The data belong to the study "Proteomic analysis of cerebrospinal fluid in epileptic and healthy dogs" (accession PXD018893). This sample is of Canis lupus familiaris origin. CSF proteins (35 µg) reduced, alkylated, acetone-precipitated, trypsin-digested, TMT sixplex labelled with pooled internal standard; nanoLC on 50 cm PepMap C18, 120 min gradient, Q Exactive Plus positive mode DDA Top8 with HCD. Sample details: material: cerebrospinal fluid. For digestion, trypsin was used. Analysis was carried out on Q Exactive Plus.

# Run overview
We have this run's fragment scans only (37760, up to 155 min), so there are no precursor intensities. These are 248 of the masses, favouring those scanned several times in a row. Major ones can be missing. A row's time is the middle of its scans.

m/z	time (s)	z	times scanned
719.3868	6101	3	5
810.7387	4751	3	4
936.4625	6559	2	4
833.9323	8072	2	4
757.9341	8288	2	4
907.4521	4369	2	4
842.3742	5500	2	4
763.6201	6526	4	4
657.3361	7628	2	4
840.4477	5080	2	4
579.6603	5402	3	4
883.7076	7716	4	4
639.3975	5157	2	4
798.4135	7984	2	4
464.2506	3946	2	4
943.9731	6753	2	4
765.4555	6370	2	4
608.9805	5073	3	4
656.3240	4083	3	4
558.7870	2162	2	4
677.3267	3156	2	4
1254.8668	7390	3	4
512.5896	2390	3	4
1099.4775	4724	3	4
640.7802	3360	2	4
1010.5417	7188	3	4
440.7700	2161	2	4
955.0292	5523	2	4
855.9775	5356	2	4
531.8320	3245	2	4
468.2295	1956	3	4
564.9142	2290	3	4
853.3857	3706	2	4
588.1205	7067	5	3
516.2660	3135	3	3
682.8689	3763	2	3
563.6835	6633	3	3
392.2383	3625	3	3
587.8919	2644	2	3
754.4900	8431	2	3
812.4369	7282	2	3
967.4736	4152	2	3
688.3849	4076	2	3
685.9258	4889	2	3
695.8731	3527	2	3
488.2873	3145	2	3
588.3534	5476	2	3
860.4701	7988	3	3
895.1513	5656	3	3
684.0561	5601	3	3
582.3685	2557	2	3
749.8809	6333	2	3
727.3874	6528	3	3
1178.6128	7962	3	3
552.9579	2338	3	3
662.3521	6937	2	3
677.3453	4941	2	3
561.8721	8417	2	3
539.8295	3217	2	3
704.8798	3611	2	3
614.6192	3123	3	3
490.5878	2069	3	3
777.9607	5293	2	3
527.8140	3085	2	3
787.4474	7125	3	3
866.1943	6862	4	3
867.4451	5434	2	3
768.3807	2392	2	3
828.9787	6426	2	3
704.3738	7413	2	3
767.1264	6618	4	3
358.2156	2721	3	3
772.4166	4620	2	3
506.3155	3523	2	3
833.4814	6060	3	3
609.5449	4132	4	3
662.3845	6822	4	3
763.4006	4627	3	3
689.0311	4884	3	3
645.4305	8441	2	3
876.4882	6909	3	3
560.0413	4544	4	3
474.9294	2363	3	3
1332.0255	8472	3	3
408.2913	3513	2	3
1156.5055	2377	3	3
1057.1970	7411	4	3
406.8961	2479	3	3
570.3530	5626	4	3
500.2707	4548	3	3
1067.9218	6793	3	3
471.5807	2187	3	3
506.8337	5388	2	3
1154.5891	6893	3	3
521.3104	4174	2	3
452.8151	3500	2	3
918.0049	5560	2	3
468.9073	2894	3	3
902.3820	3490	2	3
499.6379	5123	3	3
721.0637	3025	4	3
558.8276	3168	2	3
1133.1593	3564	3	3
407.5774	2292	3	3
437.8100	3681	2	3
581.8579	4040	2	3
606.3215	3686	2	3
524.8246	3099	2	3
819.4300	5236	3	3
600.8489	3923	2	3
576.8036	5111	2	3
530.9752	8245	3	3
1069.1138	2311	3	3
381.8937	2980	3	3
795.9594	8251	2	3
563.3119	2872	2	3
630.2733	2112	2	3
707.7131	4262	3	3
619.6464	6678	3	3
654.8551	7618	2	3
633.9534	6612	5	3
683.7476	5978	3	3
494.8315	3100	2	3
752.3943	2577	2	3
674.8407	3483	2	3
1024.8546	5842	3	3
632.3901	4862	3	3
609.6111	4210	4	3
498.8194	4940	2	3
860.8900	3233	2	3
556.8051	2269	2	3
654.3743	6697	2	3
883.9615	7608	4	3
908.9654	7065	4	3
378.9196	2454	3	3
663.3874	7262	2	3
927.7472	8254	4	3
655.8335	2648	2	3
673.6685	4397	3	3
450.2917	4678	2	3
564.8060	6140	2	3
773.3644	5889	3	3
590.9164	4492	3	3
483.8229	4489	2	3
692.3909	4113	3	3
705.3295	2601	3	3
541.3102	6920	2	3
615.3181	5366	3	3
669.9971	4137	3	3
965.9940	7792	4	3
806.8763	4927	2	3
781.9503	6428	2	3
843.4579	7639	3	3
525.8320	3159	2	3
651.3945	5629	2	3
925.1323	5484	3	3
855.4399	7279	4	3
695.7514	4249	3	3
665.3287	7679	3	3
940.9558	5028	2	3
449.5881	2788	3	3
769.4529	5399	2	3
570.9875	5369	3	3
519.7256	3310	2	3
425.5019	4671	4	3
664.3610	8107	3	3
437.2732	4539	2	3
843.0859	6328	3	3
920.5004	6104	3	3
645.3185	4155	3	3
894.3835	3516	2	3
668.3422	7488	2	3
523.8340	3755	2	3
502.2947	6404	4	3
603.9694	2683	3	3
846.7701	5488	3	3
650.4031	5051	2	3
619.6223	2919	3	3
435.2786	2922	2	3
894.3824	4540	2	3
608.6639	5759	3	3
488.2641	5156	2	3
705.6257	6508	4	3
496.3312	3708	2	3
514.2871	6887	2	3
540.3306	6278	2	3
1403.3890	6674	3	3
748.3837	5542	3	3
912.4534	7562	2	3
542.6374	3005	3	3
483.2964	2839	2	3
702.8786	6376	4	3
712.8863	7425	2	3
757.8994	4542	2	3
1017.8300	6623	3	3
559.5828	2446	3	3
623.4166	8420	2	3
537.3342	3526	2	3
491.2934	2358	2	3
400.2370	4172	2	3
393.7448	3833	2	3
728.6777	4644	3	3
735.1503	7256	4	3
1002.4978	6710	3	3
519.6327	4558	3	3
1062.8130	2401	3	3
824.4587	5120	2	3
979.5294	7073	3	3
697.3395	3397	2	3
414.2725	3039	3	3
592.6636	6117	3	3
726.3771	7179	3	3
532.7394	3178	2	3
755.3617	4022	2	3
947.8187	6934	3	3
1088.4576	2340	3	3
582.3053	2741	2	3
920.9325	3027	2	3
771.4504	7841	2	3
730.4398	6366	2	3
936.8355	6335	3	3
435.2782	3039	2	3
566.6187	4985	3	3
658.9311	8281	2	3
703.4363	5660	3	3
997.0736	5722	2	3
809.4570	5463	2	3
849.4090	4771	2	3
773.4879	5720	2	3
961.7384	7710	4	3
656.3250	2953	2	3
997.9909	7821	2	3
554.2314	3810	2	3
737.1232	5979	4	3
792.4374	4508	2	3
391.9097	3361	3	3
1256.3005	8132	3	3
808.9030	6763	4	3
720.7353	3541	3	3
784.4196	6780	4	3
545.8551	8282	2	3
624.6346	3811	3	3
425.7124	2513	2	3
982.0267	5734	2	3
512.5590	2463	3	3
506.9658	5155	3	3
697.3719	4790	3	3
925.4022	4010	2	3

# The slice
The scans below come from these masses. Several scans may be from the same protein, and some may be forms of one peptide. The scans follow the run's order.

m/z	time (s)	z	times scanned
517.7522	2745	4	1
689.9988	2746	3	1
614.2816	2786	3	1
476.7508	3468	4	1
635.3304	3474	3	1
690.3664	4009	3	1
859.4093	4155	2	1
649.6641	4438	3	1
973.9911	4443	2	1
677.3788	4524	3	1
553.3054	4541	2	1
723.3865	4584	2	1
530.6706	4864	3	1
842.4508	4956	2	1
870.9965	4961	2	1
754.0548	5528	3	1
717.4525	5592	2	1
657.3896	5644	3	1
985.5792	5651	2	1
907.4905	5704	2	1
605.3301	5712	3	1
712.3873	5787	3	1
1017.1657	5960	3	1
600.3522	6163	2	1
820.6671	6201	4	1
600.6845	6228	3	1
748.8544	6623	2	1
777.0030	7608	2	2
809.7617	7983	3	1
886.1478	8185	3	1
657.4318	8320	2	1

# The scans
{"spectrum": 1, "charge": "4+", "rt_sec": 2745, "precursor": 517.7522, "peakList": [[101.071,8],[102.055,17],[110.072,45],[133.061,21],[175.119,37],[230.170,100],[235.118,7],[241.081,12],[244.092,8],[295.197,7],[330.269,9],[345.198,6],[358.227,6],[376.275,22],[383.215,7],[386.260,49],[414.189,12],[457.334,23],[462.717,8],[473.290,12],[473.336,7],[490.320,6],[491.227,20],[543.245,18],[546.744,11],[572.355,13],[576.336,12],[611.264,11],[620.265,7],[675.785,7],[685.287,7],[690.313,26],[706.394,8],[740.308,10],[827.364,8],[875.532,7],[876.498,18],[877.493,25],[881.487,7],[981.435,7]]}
Identified fragments: 175.119 -> y1; 383.215 -> y3; 543.245 -> y4; 690.313 -> y5; 827.364 -> y6; 414.189 -> y6^2+; 462.717 -> y7^2+; 981.435 -> y8; 491.227 -> y8^2+; 620.265 -> y10^2+; 457.334 -> b2; 572.355 -> b3; 546.744 -> y9-18^2+; 611.264 -> y10-18^2+; 675.785 -> y11-18^2+; 740.308 -> y12-17^2+; 235.118 -> internal PH; 244.092 -> internal DQ; 473.290 -> internal K[TMT6plex]D; 101.071 -> immonium Q; 102.055 -> immonium E; 110.072 -> immonium H; 230.170 -> intact tag
Possible sequences:
* VK[TMT6plex]DQEEEGPHFC[Carbamidomethyl]AHR, 99%
Source protein: Galectin-3-binding protein (CANT1, A0A8C0RWJ2)

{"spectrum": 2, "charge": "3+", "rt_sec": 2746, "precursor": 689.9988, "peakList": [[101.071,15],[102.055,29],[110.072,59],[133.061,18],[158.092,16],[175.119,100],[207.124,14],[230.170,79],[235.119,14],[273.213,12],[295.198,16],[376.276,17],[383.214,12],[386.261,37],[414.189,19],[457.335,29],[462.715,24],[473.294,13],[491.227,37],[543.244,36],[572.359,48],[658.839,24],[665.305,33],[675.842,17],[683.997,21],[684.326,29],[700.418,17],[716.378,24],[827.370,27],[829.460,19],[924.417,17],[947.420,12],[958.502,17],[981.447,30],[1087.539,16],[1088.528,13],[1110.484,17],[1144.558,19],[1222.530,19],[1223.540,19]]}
The same neutral mass as scan 1, in a different charge state and at about the same time. The peaks in common include that scan's y1, y3, y4, y6, y6^2+, y7^2+, y8 and y8^2+.
Identified fragments: 175.119 -> y1; 383.214 -> y3; 543.244 -> y4; 827.370 -> y6; 414.189 -> y6^2+; 924.417 -> y7; 462.715 -> y7^2+; 981.447 -> y8; 491.227 -> y8^2+; 1110.484 -> y9; 457.335 -> b2; 572.359 -> b3; 700.418 -> b4; 829.460 -> b5; 958.502 -> b6; 1087.539 -> b7; 1144.558 -> b8; 158.092 -> y1-17; 683.997 -> precursor-18^3+; 684.326 -> precursor-17^3+; 207.124 -> internal PH-28; 235.119 -> internal PH; 473.294 -> internal K[TMT6plex]D; 101.071 -> immonium Q; 102.055 -> immonium E; 110.072 -> immonium H; 230.170 -> intact tag
Possible sequences:
* VK[TMT6plex]DQEEEGPHFC[Carbamidomethyl]AHR, 99%
Source protein: Galectin-3-binding protein (CANT1, A0A8C0RWJ2)

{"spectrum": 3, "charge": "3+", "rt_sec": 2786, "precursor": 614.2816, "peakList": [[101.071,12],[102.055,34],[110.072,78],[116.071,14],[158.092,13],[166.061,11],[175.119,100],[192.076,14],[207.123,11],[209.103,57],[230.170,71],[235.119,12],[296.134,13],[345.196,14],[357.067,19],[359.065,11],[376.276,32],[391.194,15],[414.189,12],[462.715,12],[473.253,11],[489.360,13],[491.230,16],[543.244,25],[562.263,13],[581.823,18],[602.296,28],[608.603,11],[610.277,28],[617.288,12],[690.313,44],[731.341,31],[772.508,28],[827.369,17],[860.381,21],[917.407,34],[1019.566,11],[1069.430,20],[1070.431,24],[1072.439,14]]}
Relative to scan 2, the neutral mass is about 227.15 Da lighter. Shared peaks include that scan's y1, y4, y6, y6^2+, y7^2+ and y8^2+. Moved by the same mass: that scan's b5 to 602.296 (b3 here), b6 to 731.341 (b4 here), b7 to 860.381 (b5 here), b8 to 917.407 (b6 here).
Identified fragments: 175.119 -> y1; 543.244 -> y4; 690.313 -> y5; 827.369 -> y6; 414.189 -> y6^2+; 462.715 -> y7^2+; 491.230 -> y8^2+; 345.196 -> b1; 473.253 -> b2; 602.296 -> b3; 731.341 -> b4; 860.381 -> b5; 917.407 -> b6; 158.092 -> y1-17; 608.603 -> precursor-17^3+; 207.123 -> internal PH-28; 209.103 -> internal AH; 235.119 -> internal PH; 101.071 -> immonium Q; 102.055 -> immonium E; 110.072 -> immonium H; 230.170 -> intact tag
Possible sequences:
* [TMT6plex]-DQEEEGPHFC[Carbamidomethyl]AHR, 99%
Source protein: Galectin-3-binding protein (CANT1, A0A8C0RWJ2)

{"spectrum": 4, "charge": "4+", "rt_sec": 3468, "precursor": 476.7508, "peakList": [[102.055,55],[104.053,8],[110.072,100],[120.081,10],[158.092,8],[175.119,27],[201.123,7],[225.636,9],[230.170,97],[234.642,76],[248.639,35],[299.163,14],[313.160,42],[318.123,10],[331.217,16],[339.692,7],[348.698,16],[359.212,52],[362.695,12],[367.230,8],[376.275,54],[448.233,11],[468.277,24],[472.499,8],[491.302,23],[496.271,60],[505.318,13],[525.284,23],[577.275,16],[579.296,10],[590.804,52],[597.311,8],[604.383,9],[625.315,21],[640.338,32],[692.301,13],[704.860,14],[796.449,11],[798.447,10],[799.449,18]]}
Identified fragments: 175.119 -> y1; 448.233 -> y3; 577.275 -> y4; 692.301 -> y5; 525.284 -> y6^2+; 590.804 -> y7^2+; 640.338 -> y8^2+; 704.860 -> y9^2+; 359.212 -> b1; 496.271 -> b2; 248.639 -> b2^2+; 625.315 -> b3; 313.160 -> b3^2+; 362.695 -> b4^2+; 158.092 -> y1-17; 318.123 -> y2-17; 331.217 -> a1; 468.277 -> a2; 102.055 -> immonium E; 104.053 -> immonium M; 110.072 -> immonium H; 230.170 -> intact tag
Possible sequences:
* [TMT6plex]-EHEVMK[TMT6plex]DELC[Carbamidomethyl]R, 99%
Source protein: Microfibril associated protein 5 (MFAP5, A0A8I3Q7F2)

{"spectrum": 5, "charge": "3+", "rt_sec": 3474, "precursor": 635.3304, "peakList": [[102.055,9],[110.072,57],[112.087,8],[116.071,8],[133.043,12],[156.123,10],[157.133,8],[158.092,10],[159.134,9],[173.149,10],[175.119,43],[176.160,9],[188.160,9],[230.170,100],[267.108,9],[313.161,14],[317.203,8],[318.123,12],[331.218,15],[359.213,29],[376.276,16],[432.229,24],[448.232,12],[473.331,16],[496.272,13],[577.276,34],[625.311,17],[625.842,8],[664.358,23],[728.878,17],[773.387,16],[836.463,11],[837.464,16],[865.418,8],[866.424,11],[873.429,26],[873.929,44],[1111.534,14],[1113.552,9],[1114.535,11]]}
The same neutral mass as scan 4, in a different charge state and at about the same time. Shared peaks include scan 4's b1, b2, b3, b3^2+, y1, y3 and y4.
Identified fragments: 175.119 -> y1; 448.232 -> y3; 577.276 -> y4; 773.387 -> y10^2+; 359.213 -> b1; 496.272 -> b2; 625.311 -> b3; 313.161 -> b3^2+; 664.358 -> b7^2+; 728.878 -> b8^2+; 158.092 -> y1-17; 318.123 -> y2-17; 331.218 -> a1; 267.108 -> internal HE; 102.055 -> immonium E; 110.072 -> immonium H; 112.087 -> immonium R-17; 133.043 -> immonium C(cam); 230.170 -> intact tag
Possible sequences:
* [TMT6plex]-EHEVMK[TMT6plex]DELC[Carbamidomethyl]R, 99%
Source protein: Microfibril associated protein 5 (MFAP5, A0A8I3Q7F2)

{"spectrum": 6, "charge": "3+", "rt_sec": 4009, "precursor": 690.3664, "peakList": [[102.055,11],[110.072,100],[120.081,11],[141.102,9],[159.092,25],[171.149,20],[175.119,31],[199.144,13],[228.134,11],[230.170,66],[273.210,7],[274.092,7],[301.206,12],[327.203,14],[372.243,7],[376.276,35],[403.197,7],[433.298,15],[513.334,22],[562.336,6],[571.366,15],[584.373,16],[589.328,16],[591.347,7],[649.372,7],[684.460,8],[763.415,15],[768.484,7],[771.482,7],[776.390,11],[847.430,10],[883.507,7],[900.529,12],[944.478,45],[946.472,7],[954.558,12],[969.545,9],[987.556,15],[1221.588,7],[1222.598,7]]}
Identified fragments: 175.119 -> y1; 776.390 -> y7; 847.430 -> y8; 944.478 -> y9; 571.366 -> b3; 771.482 -> b5; 900.529 -> b6; 987.556 -> b7; 969.545 -> b7-18; 102.055 -> immonium E; 110.072 -> immonium H; 230.170 -> intact tag
Possible sequences:
* [TMT6plex]-VLELSESHPASGEQTVR at M+1, 99%
Source protein: Platelet-derived growth factor receptor beta (PDGFRB, Q6QNF3)

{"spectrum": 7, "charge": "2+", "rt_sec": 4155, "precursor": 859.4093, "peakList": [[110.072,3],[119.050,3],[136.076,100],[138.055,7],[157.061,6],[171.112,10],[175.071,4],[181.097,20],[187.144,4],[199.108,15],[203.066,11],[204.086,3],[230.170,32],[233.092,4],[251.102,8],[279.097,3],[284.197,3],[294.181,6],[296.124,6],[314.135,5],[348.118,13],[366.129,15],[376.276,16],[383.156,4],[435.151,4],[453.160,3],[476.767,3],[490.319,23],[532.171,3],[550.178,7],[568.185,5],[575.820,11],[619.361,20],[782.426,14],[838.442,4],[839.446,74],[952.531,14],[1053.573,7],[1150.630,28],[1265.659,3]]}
Identified fragments: 376.276 -> y1; 490.319 -> y2; 619.361 -> y3; 782.426 -> y4; 839.446 -> y5; 952.531 -> y6; 476.767 -> y6^2+; 1053.573 -> y7; 1150.630 -> y8; 575.820 -> y8^2+; 1265.659 -> y9; 203.066 -> b2; 366.129 -> b3; 453.160 -> b4; 568.185 -> b5; 348.118 -> b3-18; 435.151 -> b4-18; 550.178 -> b5-18; 175.071 -> a2; 171.112 -> internal IG; 181.097 -> internal PT-18; 199.108 -> internal PT; 233.092 -> internal YS-18; 251.102 -> internal YS; 279.097 -> internal DY; 296.124 -> internal DPT-18; 314.135 -> internal DPT; 136.076 -> immonium Y; 230.170 -> intact tag
Possible sequences:
* SDYSDPTIGYENK[TMT6plex], 99%
Source protein: Galectin-3-binding protein (CANT1, A0A8C0RWJ2)

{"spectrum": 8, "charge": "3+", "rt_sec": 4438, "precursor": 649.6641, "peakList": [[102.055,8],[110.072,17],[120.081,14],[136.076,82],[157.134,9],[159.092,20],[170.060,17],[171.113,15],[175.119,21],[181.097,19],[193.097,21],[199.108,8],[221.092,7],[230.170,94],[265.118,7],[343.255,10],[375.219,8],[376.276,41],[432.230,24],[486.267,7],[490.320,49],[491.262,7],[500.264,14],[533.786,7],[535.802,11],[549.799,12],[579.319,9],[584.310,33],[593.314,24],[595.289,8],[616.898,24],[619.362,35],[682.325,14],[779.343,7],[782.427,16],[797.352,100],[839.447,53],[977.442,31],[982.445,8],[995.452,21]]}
Relative to scan 7, this peptide measures about 229.17 Da heavier. Shared peaks include that scan's y1, y2, y3, y4 and y5. Moved by the same mass: scan 7's b2 to 432.230, b3 to 595.289, b4 to 682.325, b5 to 797.352.
Identified fragments: 376.276 -> y1; 490.320 -> y2; 619.362 -> y3; 782.427 -> y4; 839.447 -> y5; 432.230 -> b2; 595.289 -> b3; 682.325 -> b4; 797.352 -> b5; 995.452 -> b7; 779.343 -> b5-18; 977.442 -> b7-18; 171.113 -> internal IG; 181.097 -> internal PT-18; 193.097 -> internal GY-28; 199.108 -> internal PT; 221.092 -> internal GY; 102.055 -> immonium E; 136.076 -> immonium Y; 230.170 -> intact tag
Possible sequences:
* [TMT6plex]-SDYSDPTIGYENK[TMT6plex], 99%
Source protein: Galectin-3-binding protein (CANT1, A0A8C0RWJ2)

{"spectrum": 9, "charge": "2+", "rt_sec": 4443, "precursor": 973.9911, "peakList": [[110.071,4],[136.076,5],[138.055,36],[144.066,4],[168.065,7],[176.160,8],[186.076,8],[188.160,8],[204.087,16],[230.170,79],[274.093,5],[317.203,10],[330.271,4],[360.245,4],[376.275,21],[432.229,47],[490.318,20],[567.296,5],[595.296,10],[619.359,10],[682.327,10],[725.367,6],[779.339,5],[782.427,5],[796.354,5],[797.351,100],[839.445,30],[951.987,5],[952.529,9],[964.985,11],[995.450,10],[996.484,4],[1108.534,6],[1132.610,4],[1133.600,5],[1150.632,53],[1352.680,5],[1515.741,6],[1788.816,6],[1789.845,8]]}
Same neutral mass as scan 8, at another charge and at about the same time. The peaks in common include scan 8's b4, b5, b7, y1, y2, y3, y4 and y5.
Identified fragments: 376.275 -> y1; 490.318 -> y2; 619.359 -> y3; 782.427 -> y4; 839.445 -> y5; 952.529 -> y6; 1150.632 -> y8; 1352.680 -> y10; 1515.741 -> y11; 317.203 -> b1; 432.229 -> b2; 595.296 -> b3; 682.327 -> b4; 797.351 -> b5; 995.450 -> b7; 1108.534 -> b8; 1132.610 -> y8-18; 1133.600 -> y8-17; 779.339 -> b5-18; 567.296 -> a3; 964.985 -> precursor-18^2+; 136.076 -> immonium Y; 230.170 -> intact tag
Possible sequences:
* [TMT6plex]-SDYSDPTIGYENK[TMT6plex], 99%
Source protein: Galectin-3-binding protein (CANT1, A0A8C0RWJ2)

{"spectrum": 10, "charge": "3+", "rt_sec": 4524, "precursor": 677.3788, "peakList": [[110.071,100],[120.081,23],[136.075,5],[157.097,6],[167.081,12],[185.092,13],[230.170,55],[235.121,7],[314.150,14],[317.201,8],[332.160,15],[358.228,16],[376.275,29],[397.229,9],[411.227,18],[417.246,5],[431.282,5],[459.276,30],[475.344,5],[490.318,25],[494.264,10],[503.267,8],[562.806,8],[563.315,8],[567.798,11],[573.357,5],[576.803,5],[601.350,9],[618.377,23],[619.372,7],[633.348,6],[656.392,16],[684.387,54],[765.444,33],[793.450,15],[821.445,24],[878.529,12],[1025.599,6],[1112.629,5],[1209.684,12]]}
Identified fragments: 376.275 -> y1; 490.318 -> y2; 618.377 -> y3; 765.444 -> y4; 878.529 -> y5; 1025.599 -> y6; 1112.629 -> y7; 1209.684 -> y8; 358.228 -> b1; 459.276 -> b2; 684.387 -> b4; 821.445 -> b5; 411.227 -> b5^2+; 503.267 -> b7^2+; 576.803 -> b8^2+; 633.348 -> b9^2+; 601.350 -> y3-17; 494.264 -> b7-18^2+; 567.798 -> b8-18^2+; 431.282 -> a2; 656.392 -> a4; 793.450 -> a5; 157.097 -> internal PS-28; 167.081 -> internal PS-18; 185.092 -> internal PS; 314.150 -> internal PSF-18; 332.160 -> internal PSF; 110.071 -> immonium H; 120.081 -> immonium F; 230.170 -> intact tag
Possible sequences:
* [TMT6plex]-QTPQHPSFLFQNK[TMT6plex], 99%
Source protein: Galectin-3-binding protein (CANT1, A0A8C0RWJ2)

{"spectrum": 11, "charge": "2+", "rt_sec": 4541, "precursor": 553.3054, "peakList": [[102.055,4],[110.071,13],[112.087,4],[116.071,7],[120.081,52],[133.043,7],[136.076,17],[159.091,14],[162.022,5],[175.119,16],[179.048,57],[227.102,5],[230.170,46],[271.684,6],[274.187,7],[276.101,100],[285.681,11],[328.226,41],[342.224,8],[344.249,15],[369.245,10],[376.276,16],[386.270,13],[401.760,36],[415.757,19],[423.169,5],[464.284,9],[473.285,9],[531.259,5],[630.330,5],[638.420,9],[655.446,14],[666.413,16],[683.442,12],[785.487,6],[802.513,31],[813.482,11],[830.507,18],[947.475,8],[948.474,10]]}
Identified fragments: 179.048 -> y1; 276.101 -> y2; 423.169 -> y3; 386.270 -> b1; 683.442 -> b4; 342.224 -> b4^2+; 830.507 -> b5; 415.757 -> b5^2+; 464.284 -> b6^2+; 666.413 -> b4-17; 813.482 -> b5-17; 655.446 -> a4; 802.513 -> a5; 112.087 -> immonium R-17; 120.081 -> immonium F; 133.043 -> immonium C(cam); 230.170 -> intact tag
Possible sequences:
* [TMT6plex]-RPSLFPC[Carbamidomethyl], 90%
Source protein: Galectin-3-binding protein (CANT1, A0A8C0RWJ2)

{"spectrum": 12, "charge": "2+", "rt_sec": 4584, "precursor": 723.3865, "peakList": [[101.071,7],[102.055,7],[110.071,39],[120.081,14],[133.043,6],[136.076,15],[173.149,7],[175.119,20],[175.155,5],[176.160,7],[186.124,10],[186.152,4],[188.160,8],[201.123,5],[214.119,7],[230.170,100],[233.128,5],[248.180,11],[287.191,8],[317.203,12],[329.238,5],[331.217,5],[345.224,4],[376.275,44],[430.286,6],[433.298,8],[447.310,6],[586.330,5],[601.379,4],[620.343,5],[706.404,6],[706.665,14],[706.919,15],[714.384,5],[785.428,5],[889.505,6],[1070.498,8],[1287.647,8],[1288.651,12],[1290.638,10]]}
Identified fragments: 376.275 -> y1; 620.343 -> y3; 287.191 -> b1; 1070.498 -> b8; 714.384 -> precursor-18^2+; 102.055 -> immonium E; 120.081 -> immonium F; 230.170 -> intact tag
Possible sequences:
* [TMT6plex]-GFSGTFEDK[TMT6plex], 90%
Source protein: Platelet-derived growth factor receptor beta (PDGFRB, Q6QNF3)

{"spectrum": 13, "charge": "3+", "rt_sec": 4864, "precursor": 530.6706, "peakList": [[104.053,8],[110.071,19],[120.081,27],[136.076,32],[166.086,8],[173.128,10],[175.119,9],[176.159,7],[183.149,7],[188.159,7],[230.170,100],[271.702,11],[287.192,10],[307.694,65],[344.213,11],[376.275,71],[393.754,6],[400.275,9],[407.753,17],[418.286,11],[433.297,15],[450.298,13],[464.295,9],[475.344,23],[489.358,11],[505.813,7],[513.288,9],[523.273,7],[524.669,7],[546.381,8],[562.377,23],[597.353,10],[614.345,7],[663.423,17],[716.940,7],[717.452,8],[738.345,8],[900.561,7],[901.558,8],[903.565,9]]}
Identified fragments: 376.275 -> y1; 475.344 -> y2; 562.377 -> y3; 663.423 -> y4; 307.694 -> b3^2+; 407.753 -> b5^2+; 464.295 -> b6^2+; 597.353 -> b3-17; 505.813 -> b7-18^2+; 524.669 -> precursor-18^3+; 230.170 -> intact tag
Possible sequences:
* [TMT6plex]-RLDISLTSVK[TMT6plex], 99%
Source protein: Galectin-3-binding protein (CANT1, A0A8C0RWJ2)

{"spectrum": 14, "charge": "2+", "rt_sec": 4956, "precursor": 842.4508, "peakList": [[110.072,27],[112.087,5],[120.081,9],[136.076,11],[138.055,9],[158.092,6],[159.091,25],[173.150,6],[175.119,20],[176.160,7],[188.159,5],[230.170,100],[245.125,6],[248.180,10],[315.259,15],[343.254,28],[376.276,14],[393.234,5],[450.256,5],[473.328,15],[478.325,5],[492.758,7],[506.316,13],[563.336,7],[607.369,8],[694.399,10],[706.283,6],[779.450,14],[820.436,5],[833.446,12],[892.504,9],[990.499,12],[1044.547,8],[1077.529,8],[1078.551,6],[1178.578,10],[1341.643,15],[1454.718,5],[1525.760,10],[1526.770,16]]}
Identified fragments: 175.119 -> y1; 990.499 -> y9; 1077.529 -> y10; 1178.578 -> y11; 1341.643 -> y12; 343.254 -> b1; 506.316 -> b2; 607.369 -> b3; 694.399 -> b4; 892.504 -> b6; 158.092 -> y1-17; 245.125 -> y2-17; 315.259 -> a1; 478.325 -> a2; 833.446 -> precursor-18^2+; 112.087 -> immonium R-17; 136.076 -> immonium Y; 159.091 -> immonium W; 230.170 -> intact tag
Possible sequences:
* [TMT6plex]-LYTSPTWSASVSR, 99%
Source protein: Galectin-3-binding protein (CANT1, A0A8C0RWJ2)

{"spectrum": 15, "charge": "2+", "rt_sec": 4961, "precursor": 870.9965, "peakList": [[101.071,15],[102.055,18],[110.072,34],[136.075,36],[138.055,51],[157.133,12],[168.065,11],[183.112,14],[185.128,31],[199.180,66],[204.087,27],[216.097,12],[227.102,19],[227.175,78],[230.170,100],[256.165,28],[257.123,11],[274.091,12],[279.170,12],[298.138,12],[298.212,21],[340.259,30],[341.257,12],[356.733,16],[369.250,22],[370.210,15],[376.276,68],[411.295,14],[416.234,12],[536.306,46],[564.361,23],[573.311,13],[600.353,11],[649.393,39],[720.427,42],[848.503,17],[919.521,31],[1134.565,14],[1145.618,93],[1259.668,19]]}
Identified fragments: 376.276 -> y1; 536.306 -> y2; 649.393 -> y3; 720.427 -> y4; 919.521 -> y6; 1145.618 -> y8; 573.311 -> y8^2+; 1259.668 -> y9; 227.175 -> b2; 340.259 -> b3; 411.295 -> b4; 199.180 -> a2; 157.133 -> internal LA-28; 185.128 -> internal LA; 227.102 -> internal PE; 256.165 -> internal LAA; 257.123 -> internal AAN; 298.138 -> internal PEA; 298.212 -> internal ILA; 369.250 -> internal ILAA; 370.210 -> internal LAAN; 101.071 -> immonium Q; 102.055 -> immonium E; 230.170 -> intact tag
Possible sequences:
* LILAANPEAQALC[Carbamidomethyl]K[TMT6plex], 99%
Source protein: Galectin-3-binding protein (CANT1, A0A8C0RWJ2)

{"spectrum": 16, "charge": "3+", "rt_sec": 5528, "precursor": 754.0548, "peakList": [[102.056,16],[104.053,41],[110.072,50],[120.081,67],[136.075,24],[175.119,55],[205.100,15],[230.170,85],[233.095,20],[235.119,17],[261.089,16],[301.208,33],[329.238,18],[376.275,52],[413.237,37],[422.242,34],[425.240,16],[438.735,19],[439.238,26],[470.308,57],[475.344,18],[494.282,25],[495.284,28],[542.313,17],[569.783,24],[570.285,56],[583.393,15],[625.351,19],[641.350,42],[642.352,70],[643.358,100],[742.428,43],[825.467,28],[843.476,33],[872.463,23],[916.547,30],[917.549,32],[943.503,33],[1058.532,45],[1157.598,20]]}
Identified fragments: 175.119 -> y1; 470.308 -> y4; 583.393 -> y5; 872.463 -> y7; 943.503 -> y8; 1058.532 -> y9; 1157.598 -> y10; 301.208 -> b1; 542.313 -> b4; 643.358 -> b5; 742.428 -> b6; 843.476 -> b7; 625.351 -> b5-18; 825.467 -> b7-18; 205.100 -> internal TM-28; 233.095 -> internal TM; 261.089 -> internal ME; 102.056 -> immonium E; 104.053 -> immonium M; 230.170 -> intact tag
Possible sequences:
* [TMT6plex]-APGSTVTMEVDAEC[Carbamidomethyl]LPVVR, 99%
Source protein: Galectin-3-binding protein (CANT1, A0A8C0RWJ2)

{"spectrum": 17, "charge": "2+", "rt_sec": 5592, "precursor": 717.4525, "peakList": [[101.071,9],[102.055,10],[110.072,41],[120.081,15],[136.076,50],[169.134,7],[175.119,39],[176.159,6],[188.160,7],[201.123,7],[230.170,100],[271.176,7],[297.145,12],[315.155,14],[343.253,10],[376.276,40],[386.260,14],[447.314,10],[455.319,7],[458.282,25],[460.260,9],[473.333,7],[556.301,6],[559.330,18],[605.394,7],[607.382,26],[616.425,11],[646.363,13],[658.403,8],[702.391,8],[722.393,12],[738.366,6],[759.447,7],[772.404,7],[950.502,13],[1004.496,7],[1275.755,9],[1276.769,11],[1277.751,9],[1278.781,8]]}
Identified fragments: 376.276 -> y1; 343.253 -> b1; 458.282 -> b2; 658.403 -> b4; 230.170 -> intact tag
Possible sequences:
* [TMT6plex]-LDISLTSVK[TMT6plex], 90%
Source protein: Galectin-3-binding protein (CANT1, A0A8C0RWJ2)

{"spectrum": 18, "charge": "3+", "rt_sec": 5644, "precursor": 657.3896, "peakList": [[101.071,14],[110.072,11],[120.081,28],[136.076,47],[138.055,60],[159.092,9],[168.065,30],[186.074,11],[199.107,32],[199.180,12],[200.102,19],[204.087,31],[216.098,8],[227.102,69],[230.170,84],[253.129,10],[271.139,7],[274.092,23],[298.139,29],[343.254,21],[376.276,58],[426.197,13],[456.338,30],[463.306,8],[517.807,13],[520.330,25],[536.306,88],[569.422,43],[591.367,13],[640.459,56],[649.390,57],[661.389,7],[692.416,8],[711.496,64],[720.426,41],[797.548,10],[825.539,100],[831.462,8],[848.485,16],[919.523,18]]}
Against scan 15, this peptide measures about 229.17 Da heavier. Shared peaks include scan 15's y1, y2, y3, y4 and y6. Shifted by that mass: scan 15's b2 to 456.338, b3 to 569.422, b4 to 640.459.
Identified fragments: 376.276 -> y1; 536.306 -> y2; 649.390 -> y3; 720.426 -> y4; 848.485 -> y5; 919.523 -> y6; 343.254 -> b1; 456.338 -> b2; 569.422 -> b3; 640.459 -> b4; 711.496 -> b5; 825.539 -> b6; 831.462 -> y5-17; 797.548 -> a6; 199.107 -> internal PE-28; 200.102 -> internal AQ; 227.102 -> internal PE; 271.139 -> internal AQA; 298.139 -> internal PEA; 426.197 -> internal PEAQ; 101.071 -> immonium Q; 230.170 -> intact tag
Possible sequences:
* [TMT6plex]-LILAANPEAQALC[Carbamidomethyl]K[TMT6plex], 99%
Source protein: Galectin-3-binding protein (CANT1, A0A8C0RWJ2)

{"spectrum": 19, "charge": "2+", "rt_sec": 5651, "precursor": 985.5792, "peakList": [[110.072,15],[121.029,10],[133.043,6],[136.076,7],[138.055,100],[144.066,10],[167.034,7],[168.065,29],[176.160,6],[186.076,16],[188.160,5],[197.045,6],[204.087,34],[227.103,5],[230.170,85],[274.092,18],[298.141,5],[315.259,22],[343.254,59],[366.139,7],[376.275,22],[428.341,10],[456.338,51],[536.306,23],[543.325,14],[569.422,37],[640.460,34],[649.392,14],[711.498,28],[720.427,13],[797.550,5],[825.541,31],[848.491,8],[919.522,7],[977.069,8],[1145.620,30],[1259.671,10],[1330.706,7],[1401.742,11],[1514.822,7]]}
The same neutral mass as scan 18, at another charge and at about the same time. Recurring here: scan 18's b5, b6, y1, y2, y3, y4, y5 and y6.
Identified fragments: 376.275 -> y1; 536.306 -> y2; 649.392 -> y3; 720.427 -> y4; 848.491 -> y5; 919.522 -> y6; 1145.620 -> y8; 1259.671 -> y9; 1330.706 -> y10; 1401.742 -> y11; 1514.822 -> y12; 343.254 -> b1; 456.338 -> b2; 569.422 -> b3; 640.460 -> b4; 711.498 -> b5; 825.541 -> b6; 315.259 -> a1; 428.341 -> a2; 797.550 -> a6; 977.069 -> precursor-17^2+; 227.103 -> internal PE; 298.141 -> internal PEA; 133.043 -> immonium C(cam); 230.170 -> intact tag
Possible sequences:
* [TMT6plex]-LILAANPEAQALC[Carbamidomethyl]K[TMT6plex], 99%
Source protein: Galectin-3-binding protein (CANT1, A0A8C0RWJ2)

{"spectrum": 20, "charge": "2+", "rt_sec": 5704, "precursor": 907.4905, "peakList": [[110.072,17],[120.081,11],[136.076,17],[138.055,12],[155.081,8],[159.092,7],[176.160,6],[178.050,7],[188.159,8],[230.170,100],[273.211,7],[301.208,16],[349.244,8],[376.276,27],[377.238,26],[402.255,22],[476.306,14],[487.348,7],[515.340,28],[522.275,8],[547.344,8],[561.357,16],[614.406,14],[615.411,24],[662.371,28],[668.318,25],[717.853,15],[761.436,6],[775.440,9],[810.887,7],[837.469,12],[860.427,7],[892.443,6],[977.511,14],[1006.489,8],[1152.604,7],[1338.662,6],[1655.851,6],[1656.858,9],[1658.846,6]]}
Identified fragments: 376.276 -> y1; 561.357 -> y3; 837.469 -> y5; 1152.604 -> y8; 1338.662 -> y10; 377.238 -> b1; 476.306 -> b2; 547.344 -> b3; 662.371 -> b4; 761.436 -> b5; 977.511 -> b7; 349.244 -> a1; 120.081 -> immonium F; 230.170 -> intact tag
Possible sequences:
* [TMT6plex]-FVADVTDFEGQK[TMT6plex], 99%
Source protein: Galectin-3-binding protein (CANT1, A0A8C0RWJ2)

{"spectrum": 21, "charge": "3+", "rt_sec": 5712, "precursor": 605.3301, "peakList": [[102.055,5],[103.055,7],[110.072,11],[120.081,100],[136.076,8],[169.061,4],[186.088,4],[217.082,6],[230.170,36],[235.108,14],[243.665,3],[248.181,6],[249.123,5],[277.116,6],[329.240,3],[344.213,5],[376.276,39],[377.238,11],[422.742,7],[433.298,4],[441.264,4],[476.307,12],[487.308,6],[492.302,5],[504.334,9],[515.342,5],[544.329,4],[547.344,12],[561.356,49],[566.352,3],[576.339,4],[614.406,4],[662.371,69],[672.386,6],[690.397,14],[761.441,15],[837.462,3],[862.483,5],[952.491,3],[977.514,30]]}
The same neutral mass as scan 20, in a different charge state and at about the same time. The peaks in common include that scan's b2, b3, b4, b5, b7, y1, y3 and y5.
Identified fragments: 376.276 -> y1; 504.334 -> y2; 561.356 -> y3; 690.397 -> y4; 837.462 -> y5; 952.491 -> y6; 377.238 -> b1; 476.307 -> b2; 547.344 -> b3; 662.371 -> b4; 761.441 -> b5; 862.483 -> b6; 977.514 -> b7; 487.308 -> y2-17; 544.329 -> y3-17; 672.386 -> y4-18; 186.088 -> internal GQ; 217.082 -> internal TD; 249.123 -> internal FE-28; 277.116 -> internal FE; 102.055 -> immonium E; 120.081 -> immonium F; 230.170 -> intact tag
Possible sequences:
* [TMT6plex]-FVADVTDFEGQK[TMT6plex], 99%
Source protein: Galectin-3-binding protein (CANT1, A0A8C0RWJ2)

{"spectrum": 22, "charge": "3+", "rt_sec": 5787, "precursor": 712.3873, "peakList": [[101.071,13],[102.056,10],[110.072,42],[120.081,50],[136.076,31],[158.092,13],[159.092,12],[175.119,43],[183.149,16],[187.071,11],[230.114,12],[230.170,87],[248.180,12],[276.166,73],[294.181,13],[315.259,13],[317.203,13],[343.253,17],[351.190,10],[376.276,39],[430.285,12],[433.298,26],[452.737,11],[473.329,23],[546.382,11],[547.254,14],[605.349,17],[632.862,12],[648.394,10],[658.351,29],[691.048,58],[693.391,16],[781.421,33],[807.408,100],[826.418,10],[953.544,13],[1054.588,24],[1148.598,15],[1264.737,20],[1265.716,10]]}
Identified fragments: no assignments
Possible sequences: unassigned

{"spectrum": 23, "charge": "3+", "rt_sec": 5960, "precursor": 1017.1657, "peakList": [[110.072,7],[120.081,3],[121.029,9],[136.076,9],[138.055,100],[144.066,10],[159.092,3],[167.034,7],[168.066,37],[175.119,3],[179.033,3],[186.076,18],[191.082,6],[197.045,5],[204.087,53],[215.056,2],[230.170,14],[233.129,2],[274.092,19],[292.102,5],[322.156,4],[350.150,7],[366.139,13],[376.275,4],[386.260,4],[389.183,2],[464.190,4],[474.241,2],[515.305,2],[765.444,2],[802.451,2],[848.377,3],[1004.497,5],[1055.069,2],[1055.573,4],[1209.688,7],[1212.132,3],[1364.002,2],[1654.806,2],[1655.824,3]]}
Relative to scan 10, this peptide measures about 1019.36 Da heavier. The peaks in common include that scan's y1, y4 and y8.
Identified fragments: 376.275 -> y1; 765.444 -> y4; 1209.688 -> y8; 1212.132 -> y18^2+; 350.150 -> b2; 464.190 -> b3; 322.156 -> a2; 110.072 -> immonium H; 120.081 -> immonium F; 136.076 -> immonium Y; 159.092 -> immonium W; 230.170 -> intact tag
Possible sequences:
* YWNYPYQSFQTPQHPSFLFQNK[TMT6plex], 75%
Source protein: Galectin-3-binding protein (CANT1, A0A8C0RWJ2), if the peptide is right

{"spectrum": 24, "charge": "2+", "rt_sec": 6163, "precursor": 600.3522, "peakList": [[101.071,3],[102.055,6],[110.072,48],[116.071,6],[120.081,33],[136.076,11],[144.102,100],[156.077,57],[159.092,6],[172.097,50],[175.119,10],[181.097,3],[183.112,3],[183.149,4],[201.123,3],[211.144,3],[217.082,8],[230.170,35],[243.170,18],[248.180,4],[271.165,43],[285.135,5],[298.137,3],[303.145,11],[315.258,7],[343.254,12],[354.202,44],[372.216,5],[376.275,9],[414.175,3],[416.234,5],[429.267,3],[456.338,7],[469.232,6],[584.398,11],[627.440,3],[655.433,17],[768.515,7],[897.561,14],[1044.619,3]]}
Identified fragments: 156.077 -> y1; 303.145 -> y2; 343.254 -> b1; 456.338 -> b2; 584.398 -> b3; 655.433 -> b4; 768.515 -> b5; 897.561 -> b6; 285.135 -> y2-18; 414.175 -> y3-18; 315.258 -> a1; 627.440 -> a4; 101.071 -> immonium Q; 102.055 -> immonium E; 110.072 -> immonium H; 120.081 -> immonium F; 230.170 -> intact tag
Possible sequences:
* [TMT6plex]-ILQALEFH, 99%
Source protein: Galectin-3-binding protein (CANT1, A0A8C0RWJ2)

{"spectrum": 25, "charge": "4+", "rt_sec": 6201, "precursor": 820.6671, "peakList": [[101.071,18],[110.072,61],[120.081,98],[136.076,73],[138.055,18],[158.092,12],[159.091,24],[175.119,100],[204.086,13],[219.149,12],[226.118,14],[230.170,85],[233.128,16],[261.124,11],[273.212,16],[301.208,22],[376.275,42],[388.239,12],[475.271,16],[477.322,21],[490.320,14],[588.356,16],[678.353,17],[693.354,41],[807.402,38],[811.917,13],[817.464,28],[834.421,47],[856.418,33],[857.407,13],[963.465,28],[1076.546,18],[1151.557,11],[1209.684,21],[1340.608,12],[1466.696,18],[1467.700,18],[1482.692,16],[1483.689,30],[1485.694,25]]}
Identified fragments: 376.275 -> y1; 490.320 -> y2; 1209.684 -> y8; 693.354 -> b3; 856.418 -> b4; 101.071 -> immonium Q; 110.072 -> immonium H; 120.081 -> immonium F; 136.076 -> immonium Y; 159.091 -> immonium W; 230.170 -> intact tag
Possible sequences:
* [TMT6plex]-YWNYPYQSFQTPQHPSFLFQNK[TMT6plex] at M+1, 60%
Source protein: Galectin-3-binding protein (CANT1, A0A8C0RWJ2), if the peptide is right

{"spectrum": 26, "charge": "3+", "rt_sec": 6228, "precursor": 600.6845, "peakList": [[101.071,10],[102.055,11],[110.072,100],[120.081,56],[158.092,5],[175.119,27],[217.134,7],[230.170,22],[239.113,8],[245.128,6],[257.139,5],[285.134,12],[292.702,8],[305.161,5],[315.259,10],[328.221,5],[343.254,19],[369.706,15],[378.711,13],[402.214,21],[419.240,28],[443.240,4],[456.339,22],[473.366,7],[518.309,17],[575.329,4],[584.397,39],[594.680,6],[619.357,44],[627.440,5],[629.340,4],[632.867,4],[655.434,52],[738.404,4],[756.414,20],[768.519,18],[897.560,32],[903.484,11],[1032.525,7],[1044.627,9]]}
Relative to scan 24, this peptide measures about 600.34 Da heavier. The peaks in common include scan 24's b1, b2, b3, b4, b5 and b6. Shifted by that mass: that scan's y1 to 756.414 (y6 here), y2 to 903.484 (y7 here).
Identified fragments: 175.119 -> y1; 419.240 -> y3; 518.309 -> y4; 619.357 -> y5; 756.414 -> y6; 378.711 -> y6^2+; 903.484 -> y7; 1032.525 -> y8; 343.254 -> b1; 456.339 -> b2; 584.397 -> b3; 655.434 -> b4; 768.519 -> b5; 897.560 -> b6; 1044.627 -> b7; 158.092 -> y1-17; 305.161 -> y2-17; 402.214 -> y3-17; 738.404 -> y6-18; 369.706 -> y6-18^2+; 443.240 -> y7-18^2+; 632.867 -> b9-18^2+; 315.259 -> a1; 627.440 -> a4; 594.680 -> precursor-18^3+; 217.134 -> internal PF-28; 239.113 -> internal HT; 245.128 -> internal PF; 257.139 -> internal FH-28; 285.134 -> internal FH; 101.071 -> immonium Q; 102.055 -> immonium E; 110.072 -> immonium H; 120.081 -> immonium F; 230.170 -> intact tag
Possible sequences:
* [TMT6plex]-ILQALEFHTVPFR, 99%
Source protein: Galectin-3-binding protein (CANT1, A0A8C0RWJ2)

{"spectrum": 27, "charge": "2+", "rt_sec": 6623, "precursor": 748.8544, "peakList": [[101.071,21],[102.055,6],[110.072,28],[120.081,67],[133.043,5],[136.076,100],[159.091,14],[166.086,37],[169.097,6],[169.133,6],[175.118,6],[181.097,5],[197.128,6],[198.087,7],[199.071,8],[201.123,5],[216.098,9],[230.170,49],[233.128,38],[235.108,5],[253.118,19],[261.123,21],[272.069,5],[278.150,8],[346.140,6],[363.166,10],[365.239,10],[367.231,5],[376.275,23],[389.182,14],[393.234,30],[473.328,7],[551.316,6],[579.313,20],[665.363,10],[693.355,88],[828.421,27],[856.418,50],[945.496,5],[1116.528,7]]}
Identified fragments: 166.086 -> y1; 253.118 -> y2; 393.234 -> b1; 579.313 -> b2; 693.355 -> b3; 856.418 -> b4; 1116.528 -> b6; 235.108 -> y2-18; 363.166 -> y3-18; 365.239 -> a1; 551.316 -> a2; 665.363 -> a3; 828.421 -> a4; 198.087 -> internal QS-18; 216.098 -> internal QS; 233.128 -> internal YP-28; 261.123 -> internal YP; 389.182 -> internal PYQ; 101.071 -> immonium Q; 120.081 -> immonium F; 136.076 -> immonium Y; 159.091 -> immonium W; 230.170 -> intact tag
Possible sequences:
* [TMT6plex]-YWNYPYQSF, 99%
Source protein: Galectin-3-binding protein (CANT1, A0A8C0RWJ2)

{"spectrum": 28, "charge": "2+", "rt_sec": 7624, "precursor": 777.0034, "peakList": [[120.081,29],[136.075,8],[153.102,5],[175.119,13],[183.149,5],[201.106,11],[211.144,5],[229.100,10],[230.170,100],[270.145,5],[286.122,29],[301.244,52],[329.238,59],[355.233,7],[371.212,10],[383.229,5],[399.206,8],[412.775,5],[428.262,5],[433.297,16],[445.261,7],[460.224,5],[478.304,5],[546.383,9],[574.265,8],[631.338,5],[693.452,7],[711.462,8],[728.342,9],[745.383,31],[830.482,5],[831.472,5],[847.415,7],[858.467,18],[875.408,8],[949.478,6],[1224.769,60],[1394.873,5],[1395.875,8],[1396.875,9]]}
Identified fragments: 175.119 -> y1; 1224.769 -> y11; 329.238 -> b1; 711.462 -> b5; 412.775 -> y7-18^2+; 693.452 -> b5-18; 301.244 -> a1; 270.145 -> internal PTA; 355.233 -> internal LLQ; 383.229 -> internal PTAL; 230.170 -> intact tag
Possible sequences:
* [TMT6plex]-VPTALLQLLLSR, 90%
Source protein: Galectin-3-binding protein (CANT1, A0A8C0RWJ2)

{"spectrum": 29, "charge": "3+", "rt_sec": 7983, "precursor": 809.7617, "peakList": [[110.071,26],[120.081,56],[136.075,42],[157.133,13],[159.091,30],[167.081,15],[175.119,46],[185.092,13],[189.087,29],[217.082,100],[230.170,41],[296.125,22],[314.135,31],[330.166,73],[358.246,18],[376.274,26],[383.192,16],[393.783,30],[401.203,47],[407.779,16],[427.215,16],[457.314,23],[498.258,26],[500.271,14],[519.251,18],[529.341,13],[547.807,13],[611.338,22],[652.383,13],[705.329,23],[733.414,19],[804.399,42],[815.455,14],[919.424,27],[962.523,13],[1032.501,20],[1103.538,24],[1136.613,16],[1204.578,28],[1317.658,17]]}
Identified fragments: 175.119 -> y1; 519.251 -> y4; 705.329 -> y5; 804.399 -> y6; 919.424 -> y7; 1032.501 -> y8; 1103.538 -> y9; 1204.578 -> y10; 217.082 -> b2; 330.166 -> b3; 401.203 -> b4; 500.271 -> b5; 383.192 -> b4-18; 189.087 -> a2; 167.081 -> internal PS-18; 185.092 -> internal PS; 296.125 -> internal PSE-18; 314.135 -> internal PSE; 427.215 -> internal PSEL; 498.258 -> internal PSELA; 611.338 -> internal PSELAL; 159.091 -> immonium W
Possible sequences:
* SELAVPSELALLTALDVWSQER, 99%
Source protein: Galectin-3-binding protein (CANT1, A0A8C0RWJ2)

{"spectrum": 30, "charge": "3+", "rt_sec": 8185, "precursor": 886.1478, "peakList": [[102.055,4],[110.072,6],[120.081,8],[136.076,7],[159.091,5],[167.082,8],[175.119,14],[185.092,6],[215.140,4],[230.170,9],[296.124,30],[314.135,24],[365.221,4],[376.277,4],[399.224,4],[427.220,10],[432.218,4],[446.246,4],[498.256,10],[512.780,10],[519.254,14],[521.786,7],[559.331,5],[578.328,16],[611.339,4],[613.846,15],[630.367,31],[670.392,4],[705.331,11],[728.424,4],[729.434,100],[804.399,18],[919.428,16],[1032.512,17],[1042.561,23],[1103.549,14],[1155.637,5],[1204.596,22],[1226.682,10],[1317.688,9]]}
Against scan 29, the neutral mass is about 229.16 Da heavier. Recurring here: scan 29's y1, y4, y5, y6, y7, y8, y9 and y10. Shifted by that mass: scan 29's b2 to 446.246, b3 to 559.331, b4 to 630.367, b5 to 729.434.
Identified fragments: 175.119 -> y1; 432.218 -> y3; 519.254 -> y4; 705.331 -> y5; 804.399 -> y6; 919.428 -> y7; 1032.512 -> y8; 1103.549 -> y9; 1204.596 -> y10; 1317.688 -> y11; 446.246 -> b2; 559.331 -> b3; 630.367 -> b4; 729.434 -> b5; 1042.561 -> b8; 1155.637 -> b9; 1226.682 -> b10; 167.082 -> internal PS-18; 185.092 -> internal PS; 215.140 -> internal LT; 296.124 -> internal PSE-18; 314.135 -> internal PSE; 399.224 -> internal ALDV; 427.220 -> internal PSEL; 498.256 -> internal PSELA; 611.339 -> internal PSELAL; 102.055 -> immonium E; 159.091 -> immonium W; 230.170 -> intact tag
Possible sequences:
* [TMT6plex]-SELAVPSELALLTALDVWSQER, 99%
Source protein: Galectin-3-binding protein (CANT1, A0A8C0RWJ2)

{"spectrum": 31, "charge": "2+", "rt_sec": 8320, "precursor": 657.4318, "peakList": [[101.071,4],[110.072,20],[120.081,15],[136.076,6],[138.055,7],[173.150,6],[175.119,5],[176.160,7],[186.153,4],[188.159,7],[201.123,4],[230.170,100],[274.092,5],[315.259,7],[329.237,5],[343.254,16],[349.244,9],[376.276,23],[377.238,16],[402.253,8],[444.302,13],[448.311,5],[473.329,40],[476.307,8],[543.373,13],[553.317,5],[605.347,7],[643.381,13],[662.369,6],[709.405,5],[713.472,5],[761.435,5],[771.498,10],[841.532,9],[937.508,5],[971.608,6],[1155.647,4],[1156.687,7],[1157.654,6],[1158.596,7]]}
Identified fragments: 376.276 -> y1; 473.329 -> y2; 771.498 -> y5; 971.608 -> y7; 343.254 -> b1; 444.302 -> b2; 543.373 -> b3; 713.472 -> b5; 841.532 -> b6; 315.259 -> a1; 101.071 -> immonium Q; 230.170 -> intact tag
Possible sequences:
* [TMT6plex]-LTVLGQPK[TMT6plex], 99%
Source protein: Ig-like domain-containing protein (A0A8C0PFH0)

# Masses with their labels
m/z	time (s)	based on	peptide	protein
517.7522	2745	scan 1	VK[TMT6plex]DQEEEGPHFC[Carbamidomethyl]AHR	CANT1
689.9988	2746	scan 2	VK[TMT6plex]DQEEEGPHFC[Carbamidomethyl]AHR	CANT1
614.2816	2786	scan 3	[TMT6plex]-DQEEEGPHFC[Carbamidomethyl]AHR	CANT1
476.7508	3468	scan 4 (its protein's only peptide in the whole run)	[TMT6plex]-EHEVMK[TMT6plex]DELC[Carbamidomethyl]R	MFAP5 (rests on one peptide)
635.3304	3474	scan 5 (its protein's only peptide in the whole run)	[TMT6plex]-EHEVMK[TMT6plex]DELC[Carbamidomethyl]R	MFAP5 (rests on one peptide)
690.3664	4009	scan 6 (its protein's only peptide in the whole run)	[TMT6plex]-VLELSESHPASGEQTVR at M+1	PDGFRB (rests on one peptide)
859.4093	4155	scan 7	SDYSDPTIGYENK[TMT6plex]	CANT1
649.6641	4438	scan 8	[TMT6plex]-SDYSDPTIGYENK[TMT6plex]	CANT1
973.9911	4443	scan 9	[TMT6plex]-SDYSDPTIGYENK[TMT6plex]	CANT1
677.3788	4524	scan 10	[TMT6plex]-QTPQHPSFLFQNK[TMT6plex]	CANT1
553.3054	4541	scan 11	[TMT6plex]-RPSLFPC[Carbamidomethyl]	CANT1
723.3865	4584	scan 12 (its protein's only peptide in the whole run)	[TMT6plex]-GFSGTFEDK[TMT6plex]	PDGFRB (rests on one peptide)
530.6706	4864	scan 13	[TMT6plex]-RLDISLTSVK[TMT6plex]	CANT1
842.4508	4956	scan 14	[TMT6plex]-LYTSPTWSASVSR	CANT1
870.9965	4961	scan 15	LILAANPEAQALC[Carbamidomethyl]K[TMT6plex]	CANT1
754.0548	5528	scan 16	[TMT6plex]-APGSTVTMEVDAEC[Carbamidomethyl]LPVVR	CANT1
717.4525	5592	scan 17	[TMT6plex]-LDISLTSVK[TMT6plex]	CANT1
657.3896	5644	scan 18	[TMT6plex]-LILAANPEAQALC[Carbamidomethyl]K[TMT6plex]	CANT1
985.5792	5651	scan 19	[TMT6plex]-LILAANPEAQALC[Carbamidomethyl]K[TMT6plex]	CANT1
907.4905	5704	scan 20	[TMT6plex]-FVADVTDFEGQK[TMT6plex]	CANT1
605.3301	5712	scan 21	[TMT6plex]-FVADVTDFEGQK[TMT6plex]	CANT1
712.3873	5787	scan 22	not assigned	-
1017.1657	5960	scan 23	YWNYPYQSFQTPQHPSFLFQNK[TMT6plex] (uncertain)	CANT1, if the peptide is right
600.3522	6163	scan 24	[TMT6plex]-ILQALEFH	CANT1
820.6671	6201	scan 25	[TMT6plex]-YWNYPYQSFQTPQHPSFLFQNK[TMT6plex] at M+1 (uncertain)	CANT1, if the peptide is right
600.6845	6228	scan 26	[TMT6plex]-ILQALEFHTVPFR	CANT1
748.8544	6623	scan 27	[TMT6plex]-YWNYPYQSF	CANT1
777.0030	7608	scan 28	[TMT6plex]-VPTALLQLLLSR	CANT1
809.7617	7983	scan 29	SELAVPSELALLTALDVWSQER	CANT1
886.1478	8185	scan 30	[TMT6plex]-SELAVPSELALLTALDVWSQER	CANT1
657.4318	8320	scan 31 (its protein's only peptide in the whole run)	[TMT6plex]-LTVLGQPK[TMT6plex]	Ig-like domain-containing protein (A0A8C0PFH0) (rests on one peptide)

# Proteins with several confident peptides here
- Scans 1, 2, 3, 7, 8, 9, 10, 11, 13, 14, 15, 16, 17, 18, 19, 20, 21, 24, 26, 27, 28, 29 and 30: 16 peptides of Galectin-3-binding protein (CANT1, A0A8C0RWJ2). These scans cover residues 538-585, 595-604, 678-711, 756-768, 787-799, 804-825, 860-872, 881-892 and 906-912 of its 936 residues. Scans 23 and 25 may belong here too.
- Scans 6 and 12: 2 peptides of Platelet-derived growth factor receptor beta (PDGFRB, Q6QNF3). These scans cover residues 178-186 and 419-435 of its 1103 residues.